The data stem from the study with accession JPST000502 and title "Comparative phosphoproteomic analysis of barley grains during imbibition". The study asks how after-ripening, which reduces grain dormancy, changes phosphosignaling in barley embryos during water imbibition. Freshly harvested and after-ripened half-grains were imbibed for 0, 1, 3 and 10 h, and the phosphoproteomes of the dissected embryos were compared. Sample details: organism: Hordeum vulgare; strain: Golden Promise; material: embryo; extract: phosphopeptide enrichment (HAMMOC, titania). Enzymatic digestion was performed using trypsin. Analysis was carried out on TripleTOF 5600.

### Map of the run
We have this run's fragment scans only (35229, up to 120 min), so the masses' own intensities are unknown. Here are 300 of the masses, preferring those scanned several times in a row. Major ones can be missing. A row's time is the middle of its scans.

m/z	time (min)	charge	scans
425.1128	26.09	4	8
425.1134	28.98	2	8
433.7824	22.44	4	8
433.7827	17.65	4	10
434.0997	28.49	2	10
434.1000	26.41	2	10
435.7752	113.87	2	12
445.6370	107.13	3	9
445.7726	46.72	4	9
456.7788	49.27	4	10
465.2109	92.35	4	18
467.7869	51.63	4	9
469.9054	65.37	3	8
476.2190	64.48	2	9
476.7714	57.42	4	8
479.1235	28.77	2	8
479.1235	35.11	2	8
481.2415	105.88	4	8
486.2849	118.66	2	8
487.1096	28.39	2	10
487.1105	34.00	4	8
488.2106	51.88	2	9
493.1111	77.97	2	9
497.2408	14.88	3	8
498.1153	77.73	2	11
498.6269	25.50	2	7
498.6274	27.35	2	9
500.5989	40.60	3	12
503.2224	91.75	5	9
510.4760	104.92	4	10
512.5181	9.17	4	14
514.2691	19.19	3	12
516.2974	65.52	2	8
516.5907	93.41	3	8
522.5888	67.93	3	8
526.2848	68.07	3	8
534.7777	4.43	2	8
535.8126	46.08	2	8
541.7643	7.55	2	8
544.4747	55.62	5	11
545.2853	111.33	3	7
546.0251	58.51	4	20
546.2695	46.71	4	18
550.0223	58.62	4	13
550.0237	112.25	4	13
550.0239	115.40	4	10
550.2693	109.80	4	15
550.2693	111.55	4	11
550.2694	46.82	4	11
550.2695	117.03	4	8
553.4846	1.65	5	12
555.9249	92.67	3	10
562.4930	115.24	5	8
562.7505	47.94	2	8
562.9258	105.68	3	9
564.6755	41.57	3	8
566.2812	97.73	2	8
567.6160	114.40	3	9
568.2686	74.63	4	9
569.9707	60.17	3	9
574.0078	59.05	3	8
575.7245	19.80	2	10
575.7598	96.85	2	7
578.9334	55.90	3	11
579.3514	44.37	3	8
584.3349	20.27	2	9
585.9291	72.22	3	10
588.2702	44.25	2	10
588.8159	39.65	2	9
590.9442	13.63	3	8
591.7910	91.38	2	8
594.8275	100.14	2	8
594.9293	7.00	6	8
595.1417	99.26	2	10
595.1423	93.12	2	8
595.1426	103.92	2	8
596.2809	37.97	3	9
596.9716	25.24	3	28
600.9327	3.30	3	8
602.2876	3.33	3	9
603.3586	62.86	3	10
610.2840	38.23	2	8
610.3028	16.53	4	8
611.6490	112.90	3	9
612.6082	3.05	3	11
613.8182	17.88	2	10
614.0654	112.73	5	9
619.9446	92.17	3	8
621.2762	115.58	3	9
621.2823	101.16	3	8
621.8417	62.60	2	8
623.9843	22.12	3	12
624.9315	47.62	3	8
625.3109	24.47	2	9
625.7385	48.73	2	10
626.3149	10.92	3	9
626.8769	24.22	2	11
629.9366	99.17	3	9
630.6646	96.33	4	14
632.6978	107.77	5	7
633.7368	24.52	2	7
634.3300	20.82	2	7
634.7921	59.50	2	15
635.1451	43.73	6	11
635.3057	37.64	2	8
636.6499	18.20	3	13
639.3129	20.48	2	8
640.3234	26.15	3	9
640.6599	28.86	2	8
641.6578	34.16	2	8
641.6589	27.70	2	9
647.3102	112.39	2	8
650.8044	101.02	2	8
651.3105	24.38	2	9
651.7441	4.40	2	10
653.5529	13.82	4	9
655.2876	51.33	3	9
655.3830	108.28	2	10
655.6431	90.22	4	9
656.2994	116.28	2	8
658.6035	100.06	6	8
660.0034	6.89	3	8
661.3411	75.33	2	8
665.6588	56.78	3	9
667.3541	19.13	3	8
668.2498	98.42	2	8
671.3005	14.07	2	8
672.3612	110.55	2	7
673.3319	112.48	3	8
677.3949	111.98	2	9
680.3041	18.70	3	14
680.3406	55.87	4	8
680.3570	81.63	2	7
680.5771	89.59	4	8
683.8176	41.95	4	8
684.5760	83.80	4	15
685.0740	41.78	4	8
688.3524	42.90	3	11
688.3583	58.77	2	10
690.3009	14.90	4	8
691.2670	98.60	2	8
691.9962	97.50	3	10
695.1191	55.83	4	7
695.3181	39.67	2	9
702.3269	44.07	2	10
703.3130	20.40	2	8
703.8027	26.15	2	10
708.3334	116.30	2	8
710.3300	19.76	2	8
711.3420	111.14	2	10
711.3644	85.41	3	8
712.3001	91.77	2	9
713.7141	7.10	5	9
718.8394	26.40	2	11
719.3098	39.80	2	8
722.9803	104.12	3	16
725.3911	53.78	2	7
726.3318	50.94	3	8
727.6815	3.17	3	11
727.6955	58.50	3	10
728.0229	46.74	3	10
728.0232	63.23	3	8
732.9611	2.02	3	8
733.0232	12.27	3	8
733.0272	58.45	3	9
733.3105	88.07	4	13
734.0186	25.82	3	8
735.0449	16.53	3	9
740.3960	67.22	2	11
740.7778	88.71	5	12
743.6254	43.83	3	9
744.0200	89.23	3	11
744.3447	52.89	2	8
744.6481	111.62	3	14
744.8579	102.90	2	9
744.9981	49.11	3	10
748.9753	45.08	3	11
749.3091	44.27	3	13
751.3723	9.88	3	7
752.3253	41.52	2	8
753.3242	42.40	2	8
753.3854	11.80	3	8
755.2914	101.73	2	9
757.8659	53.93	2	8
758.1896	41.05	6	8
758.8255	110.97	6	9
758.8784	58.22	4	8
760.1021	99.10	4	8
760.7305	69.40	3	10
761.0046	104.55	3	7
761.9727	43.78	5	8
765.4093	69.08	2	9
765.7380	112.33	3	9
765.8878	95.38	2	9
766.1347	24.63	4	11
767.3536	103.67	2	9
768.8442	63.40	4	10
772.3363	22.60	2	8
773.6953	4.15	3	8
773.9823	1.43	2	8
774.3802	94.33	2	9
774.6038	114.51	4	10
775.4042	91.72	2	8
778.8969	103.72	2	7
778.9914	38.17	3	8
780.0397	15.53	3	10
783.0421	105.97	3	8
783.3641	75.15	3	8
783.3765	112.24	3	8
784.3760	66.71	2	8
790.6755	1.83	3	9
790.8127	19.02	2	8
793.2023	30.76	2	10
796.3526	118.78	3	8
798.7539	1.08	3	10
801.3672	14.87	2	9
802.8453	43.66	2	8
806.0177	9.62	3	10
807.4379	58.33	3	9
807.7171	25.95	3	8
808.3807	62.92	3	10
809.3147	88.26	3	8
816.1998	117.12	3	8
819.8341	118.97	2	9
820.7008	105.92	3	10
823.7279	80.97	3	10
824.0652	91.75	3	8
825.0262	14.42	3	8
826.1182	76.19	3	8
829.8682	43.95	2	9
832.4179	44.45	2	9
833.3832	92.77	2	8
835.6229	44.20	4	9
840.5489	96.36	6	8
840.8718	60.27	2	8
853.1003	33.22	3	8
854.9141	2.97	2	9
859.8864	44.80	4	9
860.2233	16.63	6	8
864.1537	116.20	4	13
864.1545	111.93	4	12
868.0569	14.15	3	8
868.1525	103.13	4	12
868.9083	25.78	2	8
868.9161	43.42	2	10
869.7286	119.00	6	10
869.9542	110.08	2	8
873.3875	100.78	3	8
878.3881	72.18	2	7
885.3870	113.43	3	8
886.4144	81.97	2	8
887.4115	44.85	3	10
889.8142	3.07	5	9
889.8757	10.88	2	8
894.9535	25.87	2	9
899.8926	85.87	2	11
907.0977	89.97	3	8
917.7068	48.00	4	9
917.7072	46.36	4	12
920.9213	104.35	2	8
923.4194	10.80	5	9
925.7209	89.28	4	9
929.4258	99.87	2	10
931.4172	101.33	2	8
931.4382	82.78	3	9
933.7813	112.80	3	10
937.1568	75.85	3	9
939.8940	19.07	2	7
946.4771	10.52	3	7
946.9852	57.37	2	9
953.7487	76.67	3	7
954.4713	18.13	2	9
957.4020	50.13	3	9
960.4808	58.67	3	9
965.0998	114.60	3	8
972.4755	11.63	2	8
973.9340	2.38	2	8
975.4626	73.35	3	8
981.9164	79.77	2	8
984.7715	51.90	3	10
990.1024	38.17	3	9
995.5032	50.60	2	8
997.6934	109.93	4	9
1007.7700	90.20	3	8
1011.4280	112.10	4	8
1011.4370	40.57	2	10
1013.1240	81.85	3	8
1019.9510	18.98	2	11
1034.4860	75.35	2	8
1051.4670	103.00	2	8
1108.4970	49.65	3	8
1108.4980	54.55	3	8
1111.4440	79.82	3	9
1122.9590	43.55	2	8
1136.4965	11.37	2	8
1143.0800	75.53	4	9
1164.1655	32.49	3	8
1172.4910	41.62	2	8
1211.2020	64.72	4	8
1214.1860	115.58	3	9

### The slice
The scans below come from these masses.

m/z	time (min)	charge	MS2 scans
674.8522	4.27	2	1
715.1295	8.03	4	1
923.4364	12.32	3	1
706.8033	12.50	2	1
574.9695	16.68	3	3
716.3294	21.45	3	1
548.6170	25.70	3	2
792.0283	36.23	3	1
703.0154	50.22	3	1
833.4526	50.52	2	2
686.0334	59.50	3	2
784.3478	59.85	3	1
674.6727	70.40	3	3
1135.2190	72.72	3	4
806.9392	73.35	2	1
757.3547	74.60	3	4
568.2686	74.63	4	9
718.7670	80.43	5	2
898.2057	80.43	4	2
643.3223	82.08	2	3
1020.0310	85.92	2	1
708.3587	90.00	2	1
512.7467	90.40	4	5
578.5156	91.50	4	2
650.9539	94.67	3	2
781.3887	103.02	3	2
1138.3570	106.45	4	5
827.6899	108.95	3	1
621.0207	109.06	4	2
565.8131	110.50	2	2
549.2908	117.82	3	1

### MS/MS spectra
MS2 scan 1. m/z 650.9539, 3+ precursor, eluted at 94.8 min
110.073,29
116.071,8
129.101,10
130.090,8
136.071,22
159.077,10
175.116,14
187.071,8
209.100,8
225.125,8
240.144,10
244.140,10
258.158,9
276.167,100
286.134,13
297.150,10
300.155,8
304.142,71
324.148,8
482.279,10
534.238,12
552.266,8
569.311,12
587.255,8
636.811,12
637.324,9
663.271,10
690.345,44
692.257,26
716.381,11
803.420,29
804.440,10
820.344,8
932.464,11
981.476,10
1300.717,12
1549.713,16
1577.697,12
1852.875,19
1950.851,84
Interpretation: S(+79.97)PHADSDKTEIGEIDTR (0.95)
Labelled peaks: y(1) at 175.116; y(2) at 276.167; y(6) at 690.345; y(7) at 803.420; y(8) at 932.464; y(14) at 1549.713; y(2)-18 at 258.158; b(3)-98 at 304.142; b(7)-98 at 692.257; b(8)-98 at 820.344; b(15)-98 at 1577.697; internal AD-28 at 159.077; internal AD at 187.071; internal HA at 209.100; internal EIG at 300.155; imm H at 110.073

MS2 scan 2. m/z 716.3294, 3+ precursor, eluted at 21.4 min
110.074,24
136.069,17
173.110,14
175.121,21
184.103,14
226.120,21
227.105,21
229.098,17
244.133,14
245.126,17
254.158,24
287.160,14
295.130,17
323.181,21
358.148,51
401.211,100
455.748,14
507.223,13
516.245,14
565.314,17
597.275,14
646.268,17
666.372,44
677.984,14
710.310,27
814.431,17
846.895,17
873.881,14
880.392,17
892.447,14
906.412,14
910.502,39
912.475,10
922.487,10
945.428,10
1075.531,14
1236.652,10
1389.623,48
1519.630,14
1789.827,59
Interpretation: MPEPGTEQYAELERDPER (0.90)
Labelled peaks: y(1) at 175.121; y(3) at 401.211; y(4) at 516.245; y(14)^2 at 846.895; y(15) at 1789.827; b(2) at 229.098; b(3) at 358.148; b(15)^2 at 873.881

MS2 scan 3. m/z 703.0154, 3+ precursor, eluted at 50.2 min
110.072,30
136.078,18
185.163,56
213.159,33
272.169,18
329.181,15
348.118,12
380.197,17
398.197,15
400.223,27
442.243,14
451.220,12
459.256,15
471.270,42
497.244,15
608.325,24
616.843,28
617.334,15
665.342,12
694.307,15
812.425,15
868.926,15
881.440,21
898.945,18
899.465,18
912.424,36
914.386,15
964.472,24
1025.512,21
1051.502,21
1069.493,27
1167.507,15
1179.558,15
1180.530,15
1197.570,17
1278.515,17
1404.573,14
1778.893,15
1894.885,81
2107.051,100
Interpretation: VIASTGGLLQSTS(+79.97)FGHAGAPR (0.90)
Labelled peaks: y(2) at 272.169; y(4) at 400.223; y(5) at 471.270; y(6) at 608.325; y(7) at 665.342; y(8) at 812.425; y(11) at 1167.507; y(17)^2 at 868.926; y(18)^2 at 912.424; y(19) at 1894.885; b(2) at 213.159; y(8)-17^2 at 398.197; y(9)-98 at 881.440; y(12)-98 at 1197.570; y(12)-17 at 1278.515; y(19)-98^2 at 898.945; a(2) at 185.163; internal LQS at 329.181; imm H at 110.072

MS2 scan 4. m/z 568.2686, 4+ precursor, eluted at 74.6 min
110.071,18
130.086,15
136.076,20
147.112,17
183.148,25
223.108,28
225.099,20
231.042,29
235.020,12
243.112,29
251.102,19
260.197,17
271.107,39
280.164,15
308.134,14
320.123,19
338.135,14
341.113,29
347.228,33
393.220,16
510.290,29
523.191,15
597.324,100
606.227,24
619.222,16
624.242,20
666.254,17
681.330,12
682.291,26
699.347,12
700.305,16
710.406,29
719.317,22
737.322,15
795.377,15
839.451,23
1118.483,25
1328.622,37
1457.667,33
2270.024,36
Interpretation: NPYSHTIPIC(+305.07)EISYSLK (0.85)
Labelled peaks: y(1) at 147.112; y(2) at 260.197; y(3) at 347.228; y(4) at 510.290; y(5) at 597.324; y(6) at 710.406; y(7) at 839.451; y(10) at 1457.667; b(6) at 700.305; y(1)-17 at 130.086; b(6)-18 at 682.291; b(7)-18 at 795.377; internal YS-28 at 223.108; internal SH at 225.099; internal YS at 251.102; internal SYS-18 at 320.123; internal SYS at 338.135; internal PIC(+305.07) at 619.222; internal PYSHTI at 699.347; imm H at 110.071; imm Y at 136.076

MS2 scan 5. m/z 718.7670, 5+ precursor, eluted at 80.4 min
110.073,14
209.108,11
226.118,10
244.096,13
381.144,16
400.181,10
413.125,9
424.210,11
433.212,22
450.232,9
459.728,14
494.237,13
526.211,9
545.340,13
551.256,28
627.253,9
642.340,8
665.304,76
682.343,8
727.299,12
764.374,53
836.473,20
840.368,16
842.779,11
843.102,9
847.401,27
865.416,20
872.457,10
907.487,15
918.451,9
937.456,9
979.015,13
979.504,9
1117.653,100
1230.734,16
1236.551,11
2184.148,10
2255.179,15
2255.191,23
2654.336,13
Interpretation: HAGDLGNVTAGADGVANINVTDC(+57.02)HIPLAGPHSIIGR (0.90)
Labelled peaks: y(5) at 545.340; y(8) at 836.473; y(11) at 1117.653; y(12) at 1230.734; y(16)^2 at 872.457; y(18)^2 at 979.015; y(20) at 2184.148; y(21) at 2255.179; y(24)^3 at 842.779; y(26) at 2654.336; b(4) at 381.144; b(5) at 494.237; b(6) at 551.256; b(7) at 665.304; b(8) at 764.374; b(9) at 865.416; b(9)^2 at 433.212; b(14) at 1236.551; b(9)-18 at 847.401; b(9)-18^2 at 424.210; b(10)-18 at 918.451; b(10)-18^2 at 459.728; internal AGP at 226.118; internal DLGN at 400.181; internal DC(+57.02)H at 413.125; internal DC(+57.02)HI at 526.211; imm H at 110.073

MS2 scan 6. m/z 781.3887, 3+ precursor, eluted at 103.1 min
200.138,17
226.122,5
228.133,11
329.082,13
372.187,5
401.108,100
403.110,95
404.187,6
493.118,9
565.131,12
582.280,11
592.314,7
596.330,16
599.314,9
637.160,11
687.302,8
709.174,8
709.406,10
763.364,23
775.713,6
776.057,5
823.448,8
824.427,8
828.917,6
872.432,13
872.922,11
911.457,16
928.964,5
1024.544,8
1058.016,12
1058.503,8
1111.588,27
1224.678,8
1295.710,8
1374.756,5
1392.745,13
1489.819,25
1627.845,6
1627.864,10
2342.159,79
Interpretation: NLGSNISS(+79.97)PPALSLSDLHNLGR (0.95)
Labelled peaks: y(5) at 596.330; y(6) at 709.406; y(7) at 824.427; y(8) at 911.457; y(9) at 1024.544; y(10) at 1111.588; y(11) at 1224.678; y(12) at 1295.710; y(13) at 1392.745; y(14) at 1489.819; y(15)^2 at 828.917; y(16)^2 at 872.432; y(17)^2 at 928.964; y(20)^2 at 1058.016; b(2) at 228.133; b(4) at 372.187; b(6) at 599.314; y(13)-18 at 1374.756; y(16)-98^2 at 823.448; b(6)-17 at 582.280; a(2) at 200.138; precursor-17^3 at 775.713; precursor at 2342.159

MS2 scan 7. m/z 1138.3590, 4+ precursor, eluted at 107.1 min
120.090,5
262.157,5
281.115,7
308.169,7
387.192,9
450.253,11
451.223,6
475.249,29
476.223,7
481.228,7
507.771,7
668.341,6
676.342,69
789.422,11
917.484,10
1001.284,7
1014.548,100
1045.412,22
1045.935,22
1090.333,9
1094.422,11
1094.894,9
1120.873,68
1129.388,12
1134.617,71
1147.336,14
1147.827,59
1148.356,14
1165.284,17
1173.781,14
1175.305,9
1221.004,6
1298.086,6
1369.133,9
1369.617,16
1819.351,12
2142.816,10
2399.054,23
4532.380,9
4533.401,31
Interpretation: none found

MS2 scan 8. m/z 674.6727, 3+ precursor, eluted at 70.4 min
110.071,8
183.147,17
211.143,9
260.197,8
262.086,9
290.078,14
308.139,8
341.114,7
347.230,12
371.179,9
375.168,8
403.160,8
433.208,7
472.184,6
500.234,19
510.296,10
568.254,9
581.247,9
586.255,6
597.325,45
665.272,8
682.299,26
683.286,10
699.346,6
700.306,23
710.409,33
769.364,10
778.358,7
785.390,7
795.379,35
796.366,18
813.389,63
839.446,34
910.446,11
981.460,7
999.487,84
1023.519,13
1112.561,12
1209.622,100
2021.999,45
Compared with scan 4, the neutral mass is about 248.05 Da lighter. Shared peaks include scan 4's b(6), y(2), y(3), y(4), y(5), y(6) and y(7). Shifted by that mass: that scan's y(10) to 1209.622.
Interpretation: NPYSHTIPIC(+57.02)EISYSLK (0.99)
Labelled peaks: y(2) at 260.197; y(3) at 347.230; y(4) at 510.296; y(5) at 597.325; y(6) at 710.409; y(7) at 839.446; y(8) at 999.487; y(9) at 1112.561; y(10) at 1209.622; b(3) at 375.168; b(6) at 700.306; b(7) at 813.389; b(8) at 910.446; b(9) at 1023.519; y(8)-18 at 981.460; b(5)-18 at 581.247; b(6)-18 at 682.299; b(6)-17 at 683.286; b(7)-18 at 795.379; b(7)-17 at 796.366; a(7) at 785.390; precursor at 2021.999; internal IP at 211.143; internal C(+57.02)E-28 at 262.086; internal C(+57.02)E at 290.078; internal PYSHTI at 699.346; imm H at 110.071

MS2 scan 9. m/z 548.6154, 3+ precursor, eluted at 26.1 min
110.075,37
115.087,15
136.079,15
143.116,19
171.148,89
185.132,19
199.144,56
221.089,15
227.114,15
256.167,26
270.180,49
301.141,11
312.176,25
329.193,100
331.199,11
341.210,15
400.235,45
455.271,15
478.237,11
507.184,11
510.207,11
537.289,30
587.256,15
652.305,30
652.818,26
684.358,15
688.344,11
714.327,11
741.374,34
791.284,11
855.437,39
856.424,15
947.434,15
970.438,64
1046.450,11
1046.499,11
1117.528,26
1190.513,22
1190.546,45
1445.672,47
Interpretation: VVAALGYDNGFHAPGR (0.99)
Labelled peaks: y(3) at 329.193; y(4) at 400.235; y(5) at 537.289; y(6) at 684.358; y(7) at 741.374; y(8) at 855.437; y(9) at 970.438; y(11) at 1190.546; y(12)^2 at 652.305; y(14) at 1445.672; b(2) at 199.144; b(3) at 270.180; y(11)-17^2 at 587.256; a(2) at 171.148; internal AAL at 256.167

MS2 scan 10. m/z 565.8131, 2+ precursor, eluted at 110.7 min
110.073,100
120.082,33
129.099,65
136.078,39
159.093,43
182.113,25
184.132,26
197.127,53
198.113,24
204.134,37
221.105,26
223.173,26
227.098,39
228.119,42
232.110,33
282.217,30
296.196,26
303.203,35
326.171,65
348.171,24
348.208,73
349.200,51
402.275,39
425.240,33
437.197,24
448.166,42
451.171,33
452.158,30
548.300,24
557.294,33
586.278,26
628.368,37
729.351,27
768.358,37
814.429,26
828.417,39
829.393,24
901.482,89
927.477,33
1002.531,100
Interpretation: KTSWPEVVGK (0.99)
Labelled peaks: y(2) at 204.134; y(3) at 303.203; y(4) at 402.275; y(6) at 628.368; y(8) at 901.482; y(9) at 1002.531; b(6) at 729.351; b(7) at 828.417; b(8) at 927.477; precursor-17^2 at 557.294; internal PEV at 326.171; internal PEVV at 425.240; imm W at 159.093

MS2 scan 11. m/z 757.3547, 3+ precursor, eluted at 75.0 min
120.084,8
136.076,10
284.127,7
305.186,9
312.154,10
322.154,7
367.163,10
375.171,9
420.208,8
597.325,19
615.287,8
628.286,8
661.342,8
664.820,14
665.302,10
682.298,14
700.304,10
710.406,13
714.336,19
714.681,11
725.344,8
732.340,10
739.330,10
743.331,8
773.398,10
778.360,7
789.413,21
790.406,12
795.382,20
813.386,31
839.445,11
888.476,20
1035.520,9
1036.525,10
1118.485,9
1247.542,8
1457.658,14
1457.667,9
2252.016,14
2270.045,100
Interpretation: NPYSHTIPIC(+305.07)EISYSLK (0.40)
Labelled peaks: y(5) at 597.325; y(6) at 710.406; y(7) at 839.445; y(8) at 1247.542; y(10) at 1457.667; b(3) at 375.171; b(6) at 700.304; b(7) at 813.386; b(6)-18 at 682.298; b(7)-18 at 795.382; precursor at 2270.045; imm Y at 136.076

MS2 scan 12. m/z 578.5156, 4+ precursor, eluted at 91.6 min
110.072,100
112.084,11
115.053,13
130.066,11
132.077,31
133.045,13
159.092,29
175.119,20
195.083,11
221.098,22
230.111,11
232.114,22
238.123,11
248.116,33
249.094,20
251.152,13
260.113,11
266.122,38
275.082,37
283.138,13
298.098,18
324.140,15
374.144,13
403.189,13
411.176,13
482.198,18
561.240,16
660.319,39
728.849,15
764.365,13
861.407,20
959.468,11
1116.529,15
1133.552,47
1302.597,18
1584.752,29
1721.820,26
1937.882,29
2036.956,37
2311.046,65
Interpretation: NC(+57.02)VSEHGAHWTAGYC(+57.02)HLRR (0.99)
Labelled peaks: y(1) at 175.119; y(9) at 1133.552; y(10)^2 at 660.319; y(11)^2 at 728.849; y(12)^2 at 764.365; y(13) at 1584.752; y(14) at 1721.820; y(14)^2 at 861.407; y(16) at 1937.882; y(17) at 2036.956; b(2) at 275.082; b(3) at 374.144; y(9)-17 at 1116.529; y(10)-17 at 1302.597; internal TAG at 230.111; internal HGA at 266.122; internal C(+57.02)H at 298.098; internal C(+57.02)HL at 411.176; imm H at 110.072; imm W at 159.092

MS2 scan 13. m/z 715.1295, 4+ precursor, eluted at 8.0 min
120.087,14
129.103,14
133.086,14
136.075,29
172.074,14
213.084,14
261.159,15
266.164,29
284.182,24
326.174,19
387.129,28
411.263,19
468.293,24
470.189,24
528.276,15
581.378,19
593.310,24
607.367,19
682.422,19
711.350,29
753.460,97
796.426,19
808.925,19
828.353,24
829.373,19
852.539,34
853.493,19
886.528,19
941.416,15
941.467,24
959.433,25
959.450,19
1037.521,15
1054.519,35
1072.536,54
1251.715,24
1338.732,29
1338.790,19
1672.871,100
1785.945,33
Interpretation: EM(+15.99)QTKPDLIIGNYSDGNLVATLLAHK (0.90)
Labelled peaks: y(4) at 468.293; y(5) at 581.378; y(6) at 682.422; y(7) at 753.460; y(8) at 852.539; y(12) at 1251.715; y(13) at 1338.732; y(16) at 1672.871; y(17) at 1785.945; b(8) at 959.450; b(9) at 1072.536; b(10)^2 at 593.310; y(1)-18 at 129.103; b(3)-18 at 387.129; b(7)-18 at 828.353; b(9)-18 at 1054.519; internal PDL at 326.174; imm Y at 136.075

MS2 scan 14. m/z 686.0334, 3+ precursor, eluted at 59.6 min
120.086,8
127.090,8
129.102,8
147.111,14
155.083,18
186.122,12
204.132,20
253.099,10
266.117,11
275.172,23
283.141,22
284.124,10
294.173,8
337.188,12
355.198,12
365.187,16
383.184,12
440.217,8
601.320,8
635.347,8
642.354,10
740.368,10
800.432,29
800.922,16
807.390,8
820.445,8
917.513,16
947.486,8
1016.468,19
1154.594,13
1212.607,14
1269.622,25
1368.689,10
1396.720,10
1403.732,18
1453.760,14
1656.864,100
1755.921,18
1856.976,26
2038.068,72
Interpretation: QATVGPVNTDRPGLFDLAGK (0.99)
Labelled peaks: y(1) at 147.111; y(2) at 204.132; y(3) at 275.172; y(8) at 820.445; y(9) at 917.513; y(13) at 1403.732; y(15)^2 at 800.432; y(16) at 1656.864; y(17) at 1755.921; y(18) at 1856.976; y(1)-18 at 129.102; y(2)-18 at 186.122; b(3)-18 at 283.141; b(3)-17 at 284.124; b(5)-17 at 440.217; b(7)-18 at 635.347; internal GP at 155.083; internal TVGP at 355.198

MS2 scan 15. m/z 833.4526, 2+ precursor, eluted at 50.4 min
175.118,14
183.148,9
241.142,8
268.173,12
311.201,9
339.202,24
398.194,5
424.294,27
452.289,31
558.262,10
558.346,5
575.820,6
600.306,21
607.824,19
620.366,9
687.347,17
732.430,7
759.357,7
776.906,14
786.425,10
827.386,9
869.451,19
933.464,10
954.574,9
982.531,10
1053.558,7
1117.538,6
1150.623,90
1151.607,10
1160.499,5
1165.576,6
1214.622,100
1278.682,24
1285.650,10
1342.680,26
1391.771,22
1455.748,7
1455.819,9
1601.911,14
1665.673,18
Interpretation: LPLGAPALM(+15.99)VSPQAER (0.99)
Labelled peaks: y(1) at 175.118; y(5) at 600.306; y(6) at 687.347; y(7) at 786.425; y(8) at 933.464; y(11) at 1214.622; y(11)^2 at 607.824; y(12) at 1285.650; y(13) at 1342.680; y(14) at 1455.748; y(15)^2 at 776.906; b(5) at 452.289; b(7) at 620.366; y(8)-64 at 869.451; y(9)-64 at 982.531; y(11)-64 at 1150.623; y(13)-64 at 1278.682; y(14)-64 at 1391.771; a(2) at 183.148; a(5) at 424.294; internal PLGA at 339.202

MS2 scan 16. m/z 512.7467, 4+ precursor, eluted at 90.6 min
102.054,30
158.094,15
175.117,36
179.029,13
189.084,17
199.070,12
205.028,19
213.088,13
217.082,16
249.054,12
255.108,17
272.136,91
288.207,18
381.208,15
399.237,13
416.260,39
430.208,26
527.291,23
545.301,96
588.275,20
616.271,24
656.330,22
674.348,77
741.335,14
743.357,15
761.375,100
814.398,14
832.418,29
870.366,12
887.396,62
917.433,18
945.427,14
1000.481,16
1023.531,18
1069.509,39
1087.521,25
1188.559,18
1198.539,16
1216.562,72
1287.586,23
Interpretation: R(+0.98)NSRGEGEISEASEEQIR (0.85)
Labelled peaks: y(1) at 175.117; y(2) at 288.207; y(3) at 416.260; y(4) at 545.301; y(5) at 674.348; y(6) at 761.375; y(7) at 832.418; b(2) at 272.136; b(8) at 887.396; b(9) at 1000.481; b(10) at 1087.521; b(11) at 1216.562; b(12) at 1287.586; y(1)-17 at 158.094; y(3)-17 at 399.237; y(4)-18 at 527.291; y(5)-18 at 656.330; y(6)-18 at 743.357; y(7)-18 at 814.398; b(2)-17 at 255.108; b(7)-17 at 741.335; b(8)-17 at 870.366; b(10)-18 at 1069.509; b(11)-18 at 1198.539; a(11) at 1188.559; internal SE-18 at 199.070; internal SE at 217.082; internal SRGE at 430.208; imm E at 102.054

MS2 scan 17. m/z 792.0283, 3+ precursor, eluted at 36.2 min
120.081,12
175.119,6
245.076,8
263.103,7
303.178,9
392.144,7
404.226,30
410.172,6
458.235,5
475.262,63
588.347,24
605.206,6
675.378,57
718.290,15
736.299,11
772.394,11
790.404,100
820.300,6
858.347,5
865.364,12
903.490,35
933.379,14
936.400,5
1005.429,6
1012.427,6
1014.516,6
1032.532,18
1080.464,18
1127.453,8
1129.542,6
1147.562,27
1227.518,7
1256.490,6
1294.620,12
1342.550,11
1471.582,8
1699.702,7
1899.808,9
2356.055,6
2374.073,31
Interpretation: GSAPC(+305.07)VLFFDELDSIATQR (0.85)
Labelled peaks: y(1) at 175.119; y(2) at 303.178; y(3) at 404.226; y(4) at 475.262; y(5) at 588.347; y(6) at 675.378; y(7) at 790.404; y(8) at 903.490; y(9) at 1032.532; y(10) at 1147.562; y(11) at 1294.620; b(6) at 820.300; b(7) at 933.379; b(9) at 1227.518; b(10) at 1342.550; b(11) at 1471.582; b(13) at 1699.702; b(15) at 1899.808; y(4)-17 at 458.235; y(7)-18 at 772.394; y(9)-18 at 1014.516; y(10)-18 at 1129.542; precursor at 2374.073; internal DE at 245.076; internal FD at 263.103; internal FDE at 392.144; internal FFD at 410.172; internal PC(+305.07)V at 605.206; internal PC(+305.07)VL at 718.290; internal PC(+305.07)VLF at 865.364; internal PC(+305.07)VLFF at 1012.427; imm F at 120.081

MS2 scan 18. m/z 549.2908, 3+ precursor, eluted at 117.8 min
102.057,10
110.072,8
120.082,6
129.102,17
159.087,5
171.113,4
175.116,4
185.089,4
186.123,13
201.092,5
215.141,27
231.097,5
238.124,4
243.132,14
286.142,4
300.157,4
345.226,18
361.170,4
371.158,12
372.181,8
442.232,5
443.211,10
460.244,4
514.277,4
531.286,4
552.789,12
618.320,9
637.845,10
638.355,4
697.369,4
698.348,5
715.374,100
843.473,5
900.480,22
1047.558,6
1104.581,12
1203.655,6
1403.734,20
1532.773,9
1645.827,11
Interpretation: IEEAVGFGKPSADVAR (0.99)
Labelled peaks: y(1) at 175.116; y(3) at 345.226; y(4) at 460.244; y(5) at 531.286; y(6) at 618.320; y(7) at 715.374; y(8) at 843.473; y(9) at 900.480; y(10) at 1047.558; y(11) at 1104.581; y(11)^2 at 552.789; y(12) at 1203.655; y(13)^2 at 637.845; y(14) at 1403.734; y(15) at 1532.773; b(2) at 243.132; b(3) at 372.181; b(4) at 443.211; y(4)-18 at 442.232; y(7)-18 at 697.369; y(7)-17 at 698.348; a(2) at 215.141; internal AV at 171.113; internal GK at 186.123; internal ADV at 286.142; internal EAV at 300.157; internal PSAD at 371.158; imm F at 120.082

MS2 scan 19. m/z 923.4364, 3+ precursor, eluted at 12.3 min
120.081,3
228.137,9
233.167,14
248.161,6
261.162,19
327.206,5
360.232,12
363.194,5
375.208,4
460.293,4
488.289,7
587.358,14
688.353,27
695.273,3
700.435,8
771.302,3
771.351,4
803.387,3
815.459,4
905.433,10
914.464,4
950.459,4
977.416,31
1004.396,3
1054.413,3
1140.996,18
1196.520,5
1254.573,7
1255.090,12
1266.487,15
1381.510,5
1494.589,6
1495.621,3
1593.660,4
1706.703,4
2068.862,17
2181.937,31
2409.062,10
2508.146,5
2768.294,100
Interpretation: LFVQVIDPDEEDRFDFDPLDDTK (0.99)
Labelled peaks: y(2) at 248.161; y(3) at 363.194; y(6) at 688.353; y(7) at 803.387; y(8) at 950.459; y(16)^2 at 977.416; y(17) at 2068.862; y(18) at 2181.937; y(19)^2 at 1140.996; y(20) at 2409.062; y(21) at 2508.146; y(21)^2 at 1254.573; b(2) at 261.162; b(3) at 360.232; b(4) at 488.289; b(5) at 587.358; b(6) at 700.435; b(7) at 815.459; y(20)-17^2 at 1196.520; a(2) at 233.167; a(4) at 460.293; precursor at 2768.294; internal VQV at 327.206; imm F at 120.081

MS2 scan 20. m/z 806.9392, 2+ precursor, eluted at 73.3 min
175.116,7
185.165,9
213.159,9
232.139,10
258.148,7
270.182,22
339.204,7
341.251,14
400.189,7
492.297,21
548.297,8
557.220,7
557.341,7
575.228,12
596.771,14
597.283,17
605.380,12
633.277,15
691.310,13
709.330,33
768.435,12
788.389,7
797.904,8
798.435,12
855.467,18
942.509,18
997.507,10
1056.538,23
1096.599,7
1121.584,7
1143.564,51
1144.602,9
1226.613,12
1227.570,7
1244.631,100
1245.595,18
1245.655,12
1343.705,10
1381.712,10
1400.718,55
Interpretation: IVGVTSNSSYIFIGR (0.99)
Labelled peaks: y(1) at 175.116; y(2) at 232.139; y(4) at 492.297; y(5) at 605.380; y(6) at 768.435; y(7) at 855.467; y(8) at 942.509; y(9) at 1056.538; y(10) at 1143.564; y(11) at 1244.631; y(12) at 1343.705; y(13) at 1400.718; b(2) at 213.159; b(3) at 270.182; b(11) at 1121.584; b(13) at 1381.712; y(11)-18 at 1226.613; a(2) at 185.165; precursor-17^2 at 798.435

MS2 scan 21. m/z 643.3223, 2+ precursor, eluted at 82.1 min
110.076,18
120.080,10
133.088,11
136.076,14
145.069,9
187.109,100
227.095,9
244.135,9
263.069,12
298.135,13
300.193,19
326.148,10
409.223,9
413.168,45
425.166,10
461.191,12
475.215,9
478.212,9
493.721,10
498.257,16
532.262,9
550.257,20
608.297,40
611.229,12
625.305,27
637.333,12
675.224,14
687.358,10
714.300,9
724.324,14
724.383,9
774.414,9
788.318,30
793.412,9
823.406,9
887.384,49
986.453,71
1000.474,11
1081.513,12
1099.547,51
Interpretation: DM(+15.99)PEADIVVLPA (0.98)
Labelled peaks: y(2) at 187.109; y(3) at 300.193; b(2) at 263.069; b(6) at 675.224; b(7) at 788.318; b(8) at 887.384; b(9) at 986.453; b(10) at 1099.547; b(4)-64 at 425.166; b(6)-64 at 611.229; b(10)-18 at 1081.513; internal PEAD at 413.168

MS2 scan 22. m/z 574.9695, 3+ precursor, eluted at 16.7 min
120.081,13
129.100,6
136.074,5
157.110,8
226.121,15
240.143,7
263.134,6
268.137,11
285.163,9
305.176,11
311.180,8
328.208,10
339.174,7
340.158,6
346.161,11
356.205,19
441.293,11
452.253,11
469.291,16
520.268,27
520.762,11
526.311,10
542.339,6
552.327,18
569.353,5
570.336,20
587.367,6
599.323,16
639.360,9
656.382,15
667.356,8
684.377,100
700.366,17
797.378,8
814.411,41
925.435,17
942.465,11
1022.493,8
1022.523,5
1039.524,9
Interpretation: RQAITNPQNTFFGTK (0.99)
Labelled peaks: y(4) at 452.253; y(5) at 599.323; y(6) at 700.366; y(7) at 814.411; y(8) at 942.465; y(9) at 1039.524; y(9)^2 at 520.268; b(2) at 285.163; b(3) at 356.205; b(4) at 469.291; b(5) at 570.336; b(6) at 684.377; y(7)-17 at 797.378; y(8)-17 at 925.435; y(9)-17 at 1022.493; b(2)-17 at 268.137; b(3)-17 at 339.174; b(5)-18 at 552.327; b(6)-17 at 667.356; a(3) at 328.208; a(4) at 441.293; a(5) at 542.339; a(6) at 656.382; internal PQ at 226.121; imm F at 120.081

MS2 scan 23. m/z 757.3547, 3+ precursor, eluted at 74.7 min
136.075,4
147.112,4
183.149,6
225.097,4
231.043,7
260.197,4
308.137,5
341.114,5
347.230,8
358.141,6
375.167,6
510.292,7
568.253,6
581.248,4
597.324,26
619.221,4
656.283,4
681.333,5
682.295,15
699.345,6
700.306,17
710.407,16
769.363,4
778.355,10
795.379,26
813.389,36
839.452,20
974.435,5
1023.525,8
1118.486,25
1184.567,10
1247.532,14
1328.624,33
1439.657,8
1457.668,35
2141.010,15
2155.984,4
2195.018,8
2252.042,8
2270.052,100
Same neutral mass as scan 4, in a different charge state and at about the same time. The peaks in common include scan 4's y(1), y(2), y(3), y(4), y(5), y(6), y(7) and y(10).
Interpretation: NPYSHTIPIC(+305.07)EISYSLK (0.90)
Labelled peaks: y(1) at 147.112; y(2) at 260.197; y(3) at 347.230; y(4) at 510.292; y(5) at 597.324; y(6) at 710.407; y(7) at 839.452; y(8) at 1247.532; y(10) at 1457.668; y(16) at 2155.984; b(3) at 375.167; b(6) at 700.306; b(7) at 813.389; b(9) at 1023.525; y(10)-18 at 1439.657; b(3)-17 at 358.141; b(5)-18 at 581.248; b(6)-18 at 682.295; b(7)-18 at 795.379; precursor at 2270.052; internal SH at 225.097; internal PIC(+305.07) at 619.221; internal PYSHTI at 699.345; imm Y at 136.075

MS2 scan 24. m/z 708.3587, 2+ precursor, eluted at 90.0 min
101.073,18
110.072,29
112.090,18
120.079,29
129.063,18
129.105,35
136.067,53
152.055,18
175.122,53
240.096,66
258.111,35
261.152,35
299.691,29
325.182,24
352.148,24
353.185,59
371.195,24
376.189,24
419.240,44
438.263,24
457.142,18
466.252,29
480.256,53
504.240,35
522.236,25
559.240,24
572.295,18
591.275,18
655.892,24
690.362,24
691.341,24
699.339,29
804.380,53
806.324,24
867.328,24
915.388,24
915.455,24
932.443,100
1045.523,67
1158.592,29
Interpretation: EQLLQNSVQDNK (0.99)
Labelled peaks: y(2) at 261.152; y(3) at 376.189; y(4) at 504.240; y(7) at 804.380; y(8) at 932.443; y(9) at 1045.523; y(10) at 1158.592; b(2) at 258.111; b(3) at 371.195; b(2)-18 at 240.096; b(3)-18 at 353.185

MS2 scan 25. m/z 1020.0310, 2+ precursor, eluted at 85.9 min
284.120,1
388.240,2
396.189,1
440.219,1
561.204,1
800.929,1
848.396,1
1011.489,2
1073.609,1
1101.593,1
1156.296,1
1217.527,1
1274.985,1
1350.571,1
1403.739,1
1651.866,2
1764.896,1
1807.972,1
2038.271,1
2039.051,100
Interpretation: (-17.03)-QATVGPVNTDRPGLFDLAGK (0.90)
Labelled peaks: y(10) at 1073.609; y(13) at 1403.739; b(3) at 284.120; b(5) at 440.219; b(17) at 1764.896; precursor at 2039.051

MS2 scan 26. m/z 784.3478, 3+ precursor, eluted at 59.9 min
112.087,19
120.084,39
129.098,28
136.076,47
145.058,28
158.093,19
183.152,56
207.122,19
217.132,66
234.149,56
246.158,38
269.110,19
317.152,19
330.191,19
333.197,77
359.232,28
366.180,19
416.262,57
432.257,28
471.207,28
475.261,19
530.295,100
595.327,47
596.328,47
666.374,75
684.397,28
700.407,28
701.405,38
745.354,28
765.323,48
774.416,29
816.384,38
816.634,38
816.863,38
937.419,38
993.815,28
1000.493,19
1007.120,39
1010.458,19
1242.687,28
Interpretation: no reliable match

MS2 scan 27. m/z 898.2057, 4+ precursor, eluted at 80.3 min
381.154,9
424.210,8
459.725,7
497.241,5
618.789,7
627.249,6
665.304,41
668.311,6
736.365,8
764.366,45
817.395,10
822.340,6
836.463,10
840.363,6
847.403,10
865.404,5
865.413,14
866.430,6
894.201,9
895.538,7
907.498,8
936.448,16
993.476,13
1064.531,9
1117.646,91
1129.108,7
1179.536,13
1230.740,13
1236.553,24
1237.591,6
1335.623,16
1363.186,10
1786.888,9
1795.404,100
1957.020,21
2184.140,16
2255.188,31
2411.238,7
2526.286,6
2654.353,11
Same neutral mass as scan 5, at another charge and at about the same time. The peaks in common include that scan's b(9), b(14), y(8), y(11), y(12), y(20), y(21) and y(26).
Interpretation: HAGDLGNVTAGADGVANINVTDC(+57.02)HIPLAGPHSIIGR (0.90)
Labelled peaks: y(8) at 836.463; y(9) at 907.498; y(11) at 1117.646; y(12) at 1230.740; y(18) at 1957.020; y(20) at 2184.140; y(21) at 2255.188; y(23) at 2411.238; y(24) at 2526.286; y(25)^3 at 866.430; y(26) at 2654.353; y(27)^2 at 1363.186; b(4) at 381.154; b(7) at 665.304; b(8) at 764.366; b(9) at 865.413; b(10) at 936.448; b(11) at 993.476; b(11)^2 at 497.241; b(12) at 1064.531; b(13) at 1179.536; b(14) at 1236.553; b(14)^2 at 618.789; b(15) at 1335.623; b(15)^2 at 668.311; b(18)^2 at 817.395; b(9)-18 at 847.403; b(9)-18^2 at 424.210; b(10)-18^2 at 459.725; precursor^2 at 1795.404

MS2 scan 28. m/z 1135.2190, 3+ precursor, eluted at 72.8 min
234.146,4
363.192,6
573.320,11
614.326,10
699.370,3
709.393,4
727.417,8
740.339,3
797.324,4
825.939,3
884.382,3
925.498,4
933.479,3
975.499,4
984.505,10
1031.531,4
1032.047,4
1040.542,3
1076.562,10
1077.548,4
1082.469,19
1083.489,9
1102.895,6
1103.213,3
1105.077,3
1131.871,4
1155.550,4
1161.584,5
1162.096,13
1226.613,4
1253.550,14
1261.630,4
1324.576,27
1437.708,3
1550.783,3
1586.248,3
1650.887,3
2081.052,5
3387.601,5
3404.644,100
Interpretation: LHTYVLPTPNDVQATSQTIAGNPTSGS(+79.97)PIESK (0.85) / LHTYVLPTPNDVQATSQTIAGNPTS(+79.97)GSPIESK (0.05)
The site of the modification is ambiguous.
Labelled peaks, assuming the first: y(2) at 234.146; y(3) at 363.192; y(5) at 573.320; y(8) at 884.382; y(10) at 1082.469; y(12) at 1253.550; y(13) at 1324.576; b(5) at 614.326; b(6) at 727.417; b(8) at 925.498; b(15)^2 at 825.939; b(17)^2 at 933.479; b(19)^2 at 1040.542; b(22)^2 at 1161.584; y(7)-98 at 699.370; y(10)-98 at 984.505; y(12)-98 at 1155.550; y(13)-98 at 1226.613; b(6)-18 at 709.393; b(18)-17^2 at 975.499; b(19)-18^2 at 1031.531

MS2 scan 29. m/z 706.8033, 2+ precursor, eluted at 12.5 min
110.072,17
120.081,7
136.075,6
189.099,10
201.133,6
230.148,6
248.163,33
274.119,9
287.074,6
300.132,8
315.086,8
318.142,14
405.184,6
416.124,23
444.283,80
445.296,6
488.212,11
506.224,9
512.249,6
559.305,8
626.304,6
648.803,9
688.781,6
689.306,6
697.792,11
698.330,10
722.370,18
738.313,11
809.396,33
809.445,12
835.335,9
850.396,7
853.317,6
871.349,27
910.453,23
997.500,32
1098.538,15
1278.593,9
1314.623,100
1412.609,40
Interpretation: S(+79.97)FTSTSYDPVTK (0.99)
Labelled peaks: y(2) at 248.163; y(4) at 444.283; y(5) at 559.305; y(6) at 722.370; y(7) at 809.396; y(8) at 910.453; y(9) at 997.500; y(10) at 1098.538; b(3) at 416.124; y(2)-18 at 230.148; b(3)-98 at 318.142; b(4)-98 at 405.184; b(5)-98 at 506.224; b(8)-98 at 871.349; a(2) at 287.074; precursor-18^2 at 697.792; precursor at 1412.609; imm F at 120.081; imm Y at 136.075

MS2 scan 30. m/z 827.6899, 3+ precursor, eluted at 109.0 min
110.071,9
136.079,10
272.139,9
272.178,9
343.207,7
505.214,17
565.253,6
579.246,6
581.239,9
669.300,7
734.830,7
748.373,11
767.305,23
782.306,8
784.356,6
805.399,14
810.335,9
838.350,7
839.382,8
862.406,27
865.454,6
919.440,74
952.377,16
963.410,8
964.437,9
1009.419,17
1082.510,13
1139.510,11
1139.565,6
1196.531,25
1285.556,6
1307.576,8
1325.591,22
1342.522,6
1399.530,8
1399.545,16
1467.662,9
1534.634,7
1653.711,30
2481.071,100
Interpretation: RDHGDADANGFEGGYGGGGGGYAAPR (0.99)
Labelled peaks: y(3) at 343.207; y(8) at 748.373; y(9) at 805.399; y(10) at 862.406; y(11) at 919.440; y(12) at 1082.510; y(13) at 1139.510; y(14) at 1196.531; y(15) at 1325.591; b(2) at 272.139; b(5) at 581.239; b(7) at 767.305; b(8) at 838.350; b(9) at 952.377; b(10) at 1009.419; b(10)^2 at 505.214; b(13) at 1342.522; b(14) at 1399.545; b(16)^2 at 810.335; y(15)-18 at 1307.576; imm H at 110.071

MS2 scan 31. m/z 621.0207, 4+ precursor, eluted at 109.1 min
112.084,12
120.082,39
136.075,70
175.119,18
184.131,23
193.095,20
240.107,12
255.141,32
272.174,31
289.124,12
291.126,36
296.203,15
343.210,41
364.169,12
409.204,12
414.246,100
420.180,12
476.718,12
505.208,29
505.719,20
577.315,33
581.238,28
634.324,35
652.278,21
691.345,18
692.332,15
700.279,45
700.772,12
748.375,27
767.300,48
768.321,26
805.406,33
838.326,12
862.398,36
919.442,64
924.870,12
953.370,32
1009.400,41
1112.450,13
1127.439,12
Same neutral mass as scan 30, at another charge and at about the same time. Recurring here: that scan's b(5), b(7), b(10), b(10)^2, y(3), y(8), y(9) and y(11).
Interpretation: RDHGDADANGFEGGYGGGGGGYAAPR (0.99)
Labelled peaks: y(1) at 175.119; y(2) at 272.174; y(3) at 343.210; y(4) at 414.246; y(5) at 577.315; y(6) at 634.324; y(7) at 691.345; y(8) at 748.375; y(9) at 805.406; y(11) at 919.442; b(5) at 581.238; b(5)^2 at 291.126; b(6) at 652.278; b(7) at 767.300; b(10) at 1009.400; b(10)^2 at 505.208; b(14)^2 at 700.279; y(2)-17 at 255.141; imm F at 120.082; imm Y at 136.075

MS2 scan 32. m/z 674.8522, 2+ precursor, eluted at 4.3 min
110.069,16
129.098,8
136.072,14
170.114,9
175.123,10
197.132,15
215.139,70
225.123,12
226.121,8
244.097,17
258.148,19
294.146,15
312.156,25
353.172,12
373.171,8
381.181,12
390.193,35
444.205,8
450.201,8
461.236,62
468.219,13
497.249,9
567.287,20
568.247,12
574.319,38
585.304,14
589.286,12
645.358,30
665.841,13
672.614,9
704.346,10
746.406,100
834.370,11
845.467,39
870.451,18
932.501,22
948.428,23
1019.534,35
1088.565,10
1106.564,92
Interpretation: EISSSVTAIANEK (0.99)
Labelled peaks: y(3) at 390.193; y(4) at 461.236; y(5) at 574.319; y(6) at 645.358; y(7) at 746.406; y(8) at 845.467; y(9) at 932.501; y(10) at 1019.534; y(11) at 1106.564; b(7) at 704.346; y(2)-18 at 258.148; y(3)-17 at 373.171; y(4)-17 at 444.205; y(11)-18 at 1088.565; b(2)-18 at 225.123; b(3)-18 at 312.156; b(9)-18 at 870.451; a(2) at 215.139; precursor-18^2 at 665.841

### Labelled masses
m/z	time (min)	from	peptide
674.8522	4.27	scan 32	EISSSVTAIANEK
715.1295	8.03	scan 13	EM(+15.99)QTKPDLIIGNYSDGNLVATLLAHK
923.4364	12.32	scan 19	LFVQVIDPDEEDRFDFDPLDDTK
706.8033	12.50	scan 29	S(+79.97)FTSTSYDPVTK
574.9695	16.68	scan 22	RQAITNPQNTFFGTK
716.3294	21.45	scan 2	MPEPGTEQYAELERDPER
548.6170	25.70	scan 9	VVAALGYDNGFHAPGR
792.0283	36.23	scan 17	GSAPC(+305.07)VLFFDELDSIATQR
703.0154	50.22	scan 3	VIASTGGLLQSTS(+79.97)FGHAGAPR
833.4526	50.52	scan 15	LPLGAPALM(+15.99)VSPQAER
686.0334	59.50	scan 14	QATVGPVNTDRPGLFDLAGK
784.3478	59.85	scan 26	unknown
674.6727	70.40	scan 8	NPYSHTIPIC(+57.02)EISYSLK
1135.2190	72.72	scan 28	LHTYVLPTPNDVQATSQTIAGNPTSGS(+79.97)PIESK (site uncertain)
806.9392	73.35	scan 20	IVGVTSNSSYIFIGR
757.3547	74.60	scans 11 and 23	NPYSHTIPIC(+305.07)EISYSLK
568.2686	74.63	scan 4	NPYSHTIPIC(+305.07)EISYSLK
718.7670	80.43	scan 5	HAGDLGNVTAGADGVANINVTDC(+57.02)HIPLAGPHSIIGR
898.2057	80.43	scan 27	HAGDLGNVTAGADGVANINVTDC(+57.02)HIPLAGPHSIIGR
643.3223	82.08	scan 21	DM(+15.99)PEADIVVLPA
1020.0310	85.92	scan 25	(-17.03)-QATVGPVNTDRPGLFDLAGK
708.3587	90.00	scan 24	EQLLQNSVQDNK
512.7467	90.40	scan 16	R(+0.98)NSRGEGEISEASEEQIR
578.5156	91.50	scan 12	NC(+57.02)VSEHGAHWTAGYC(+57.02)HLRR
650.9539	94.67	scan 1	S(+79.97)PHADSDKTEIGEIDTR
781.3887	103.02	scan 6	NLGSNISS(+79.97)PPALSLSDLHNLGR
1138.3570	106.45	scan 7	unknown
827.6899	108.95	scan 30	RDHGDADANGFEGGYGGGGGGYAAPR
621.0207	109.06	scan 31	RDHGDADANGFEGGYGGGGGGYAAPR
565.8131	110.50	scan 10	KTSWPEVVGK
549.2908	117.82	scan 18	IEEAVGFGKPSADVAR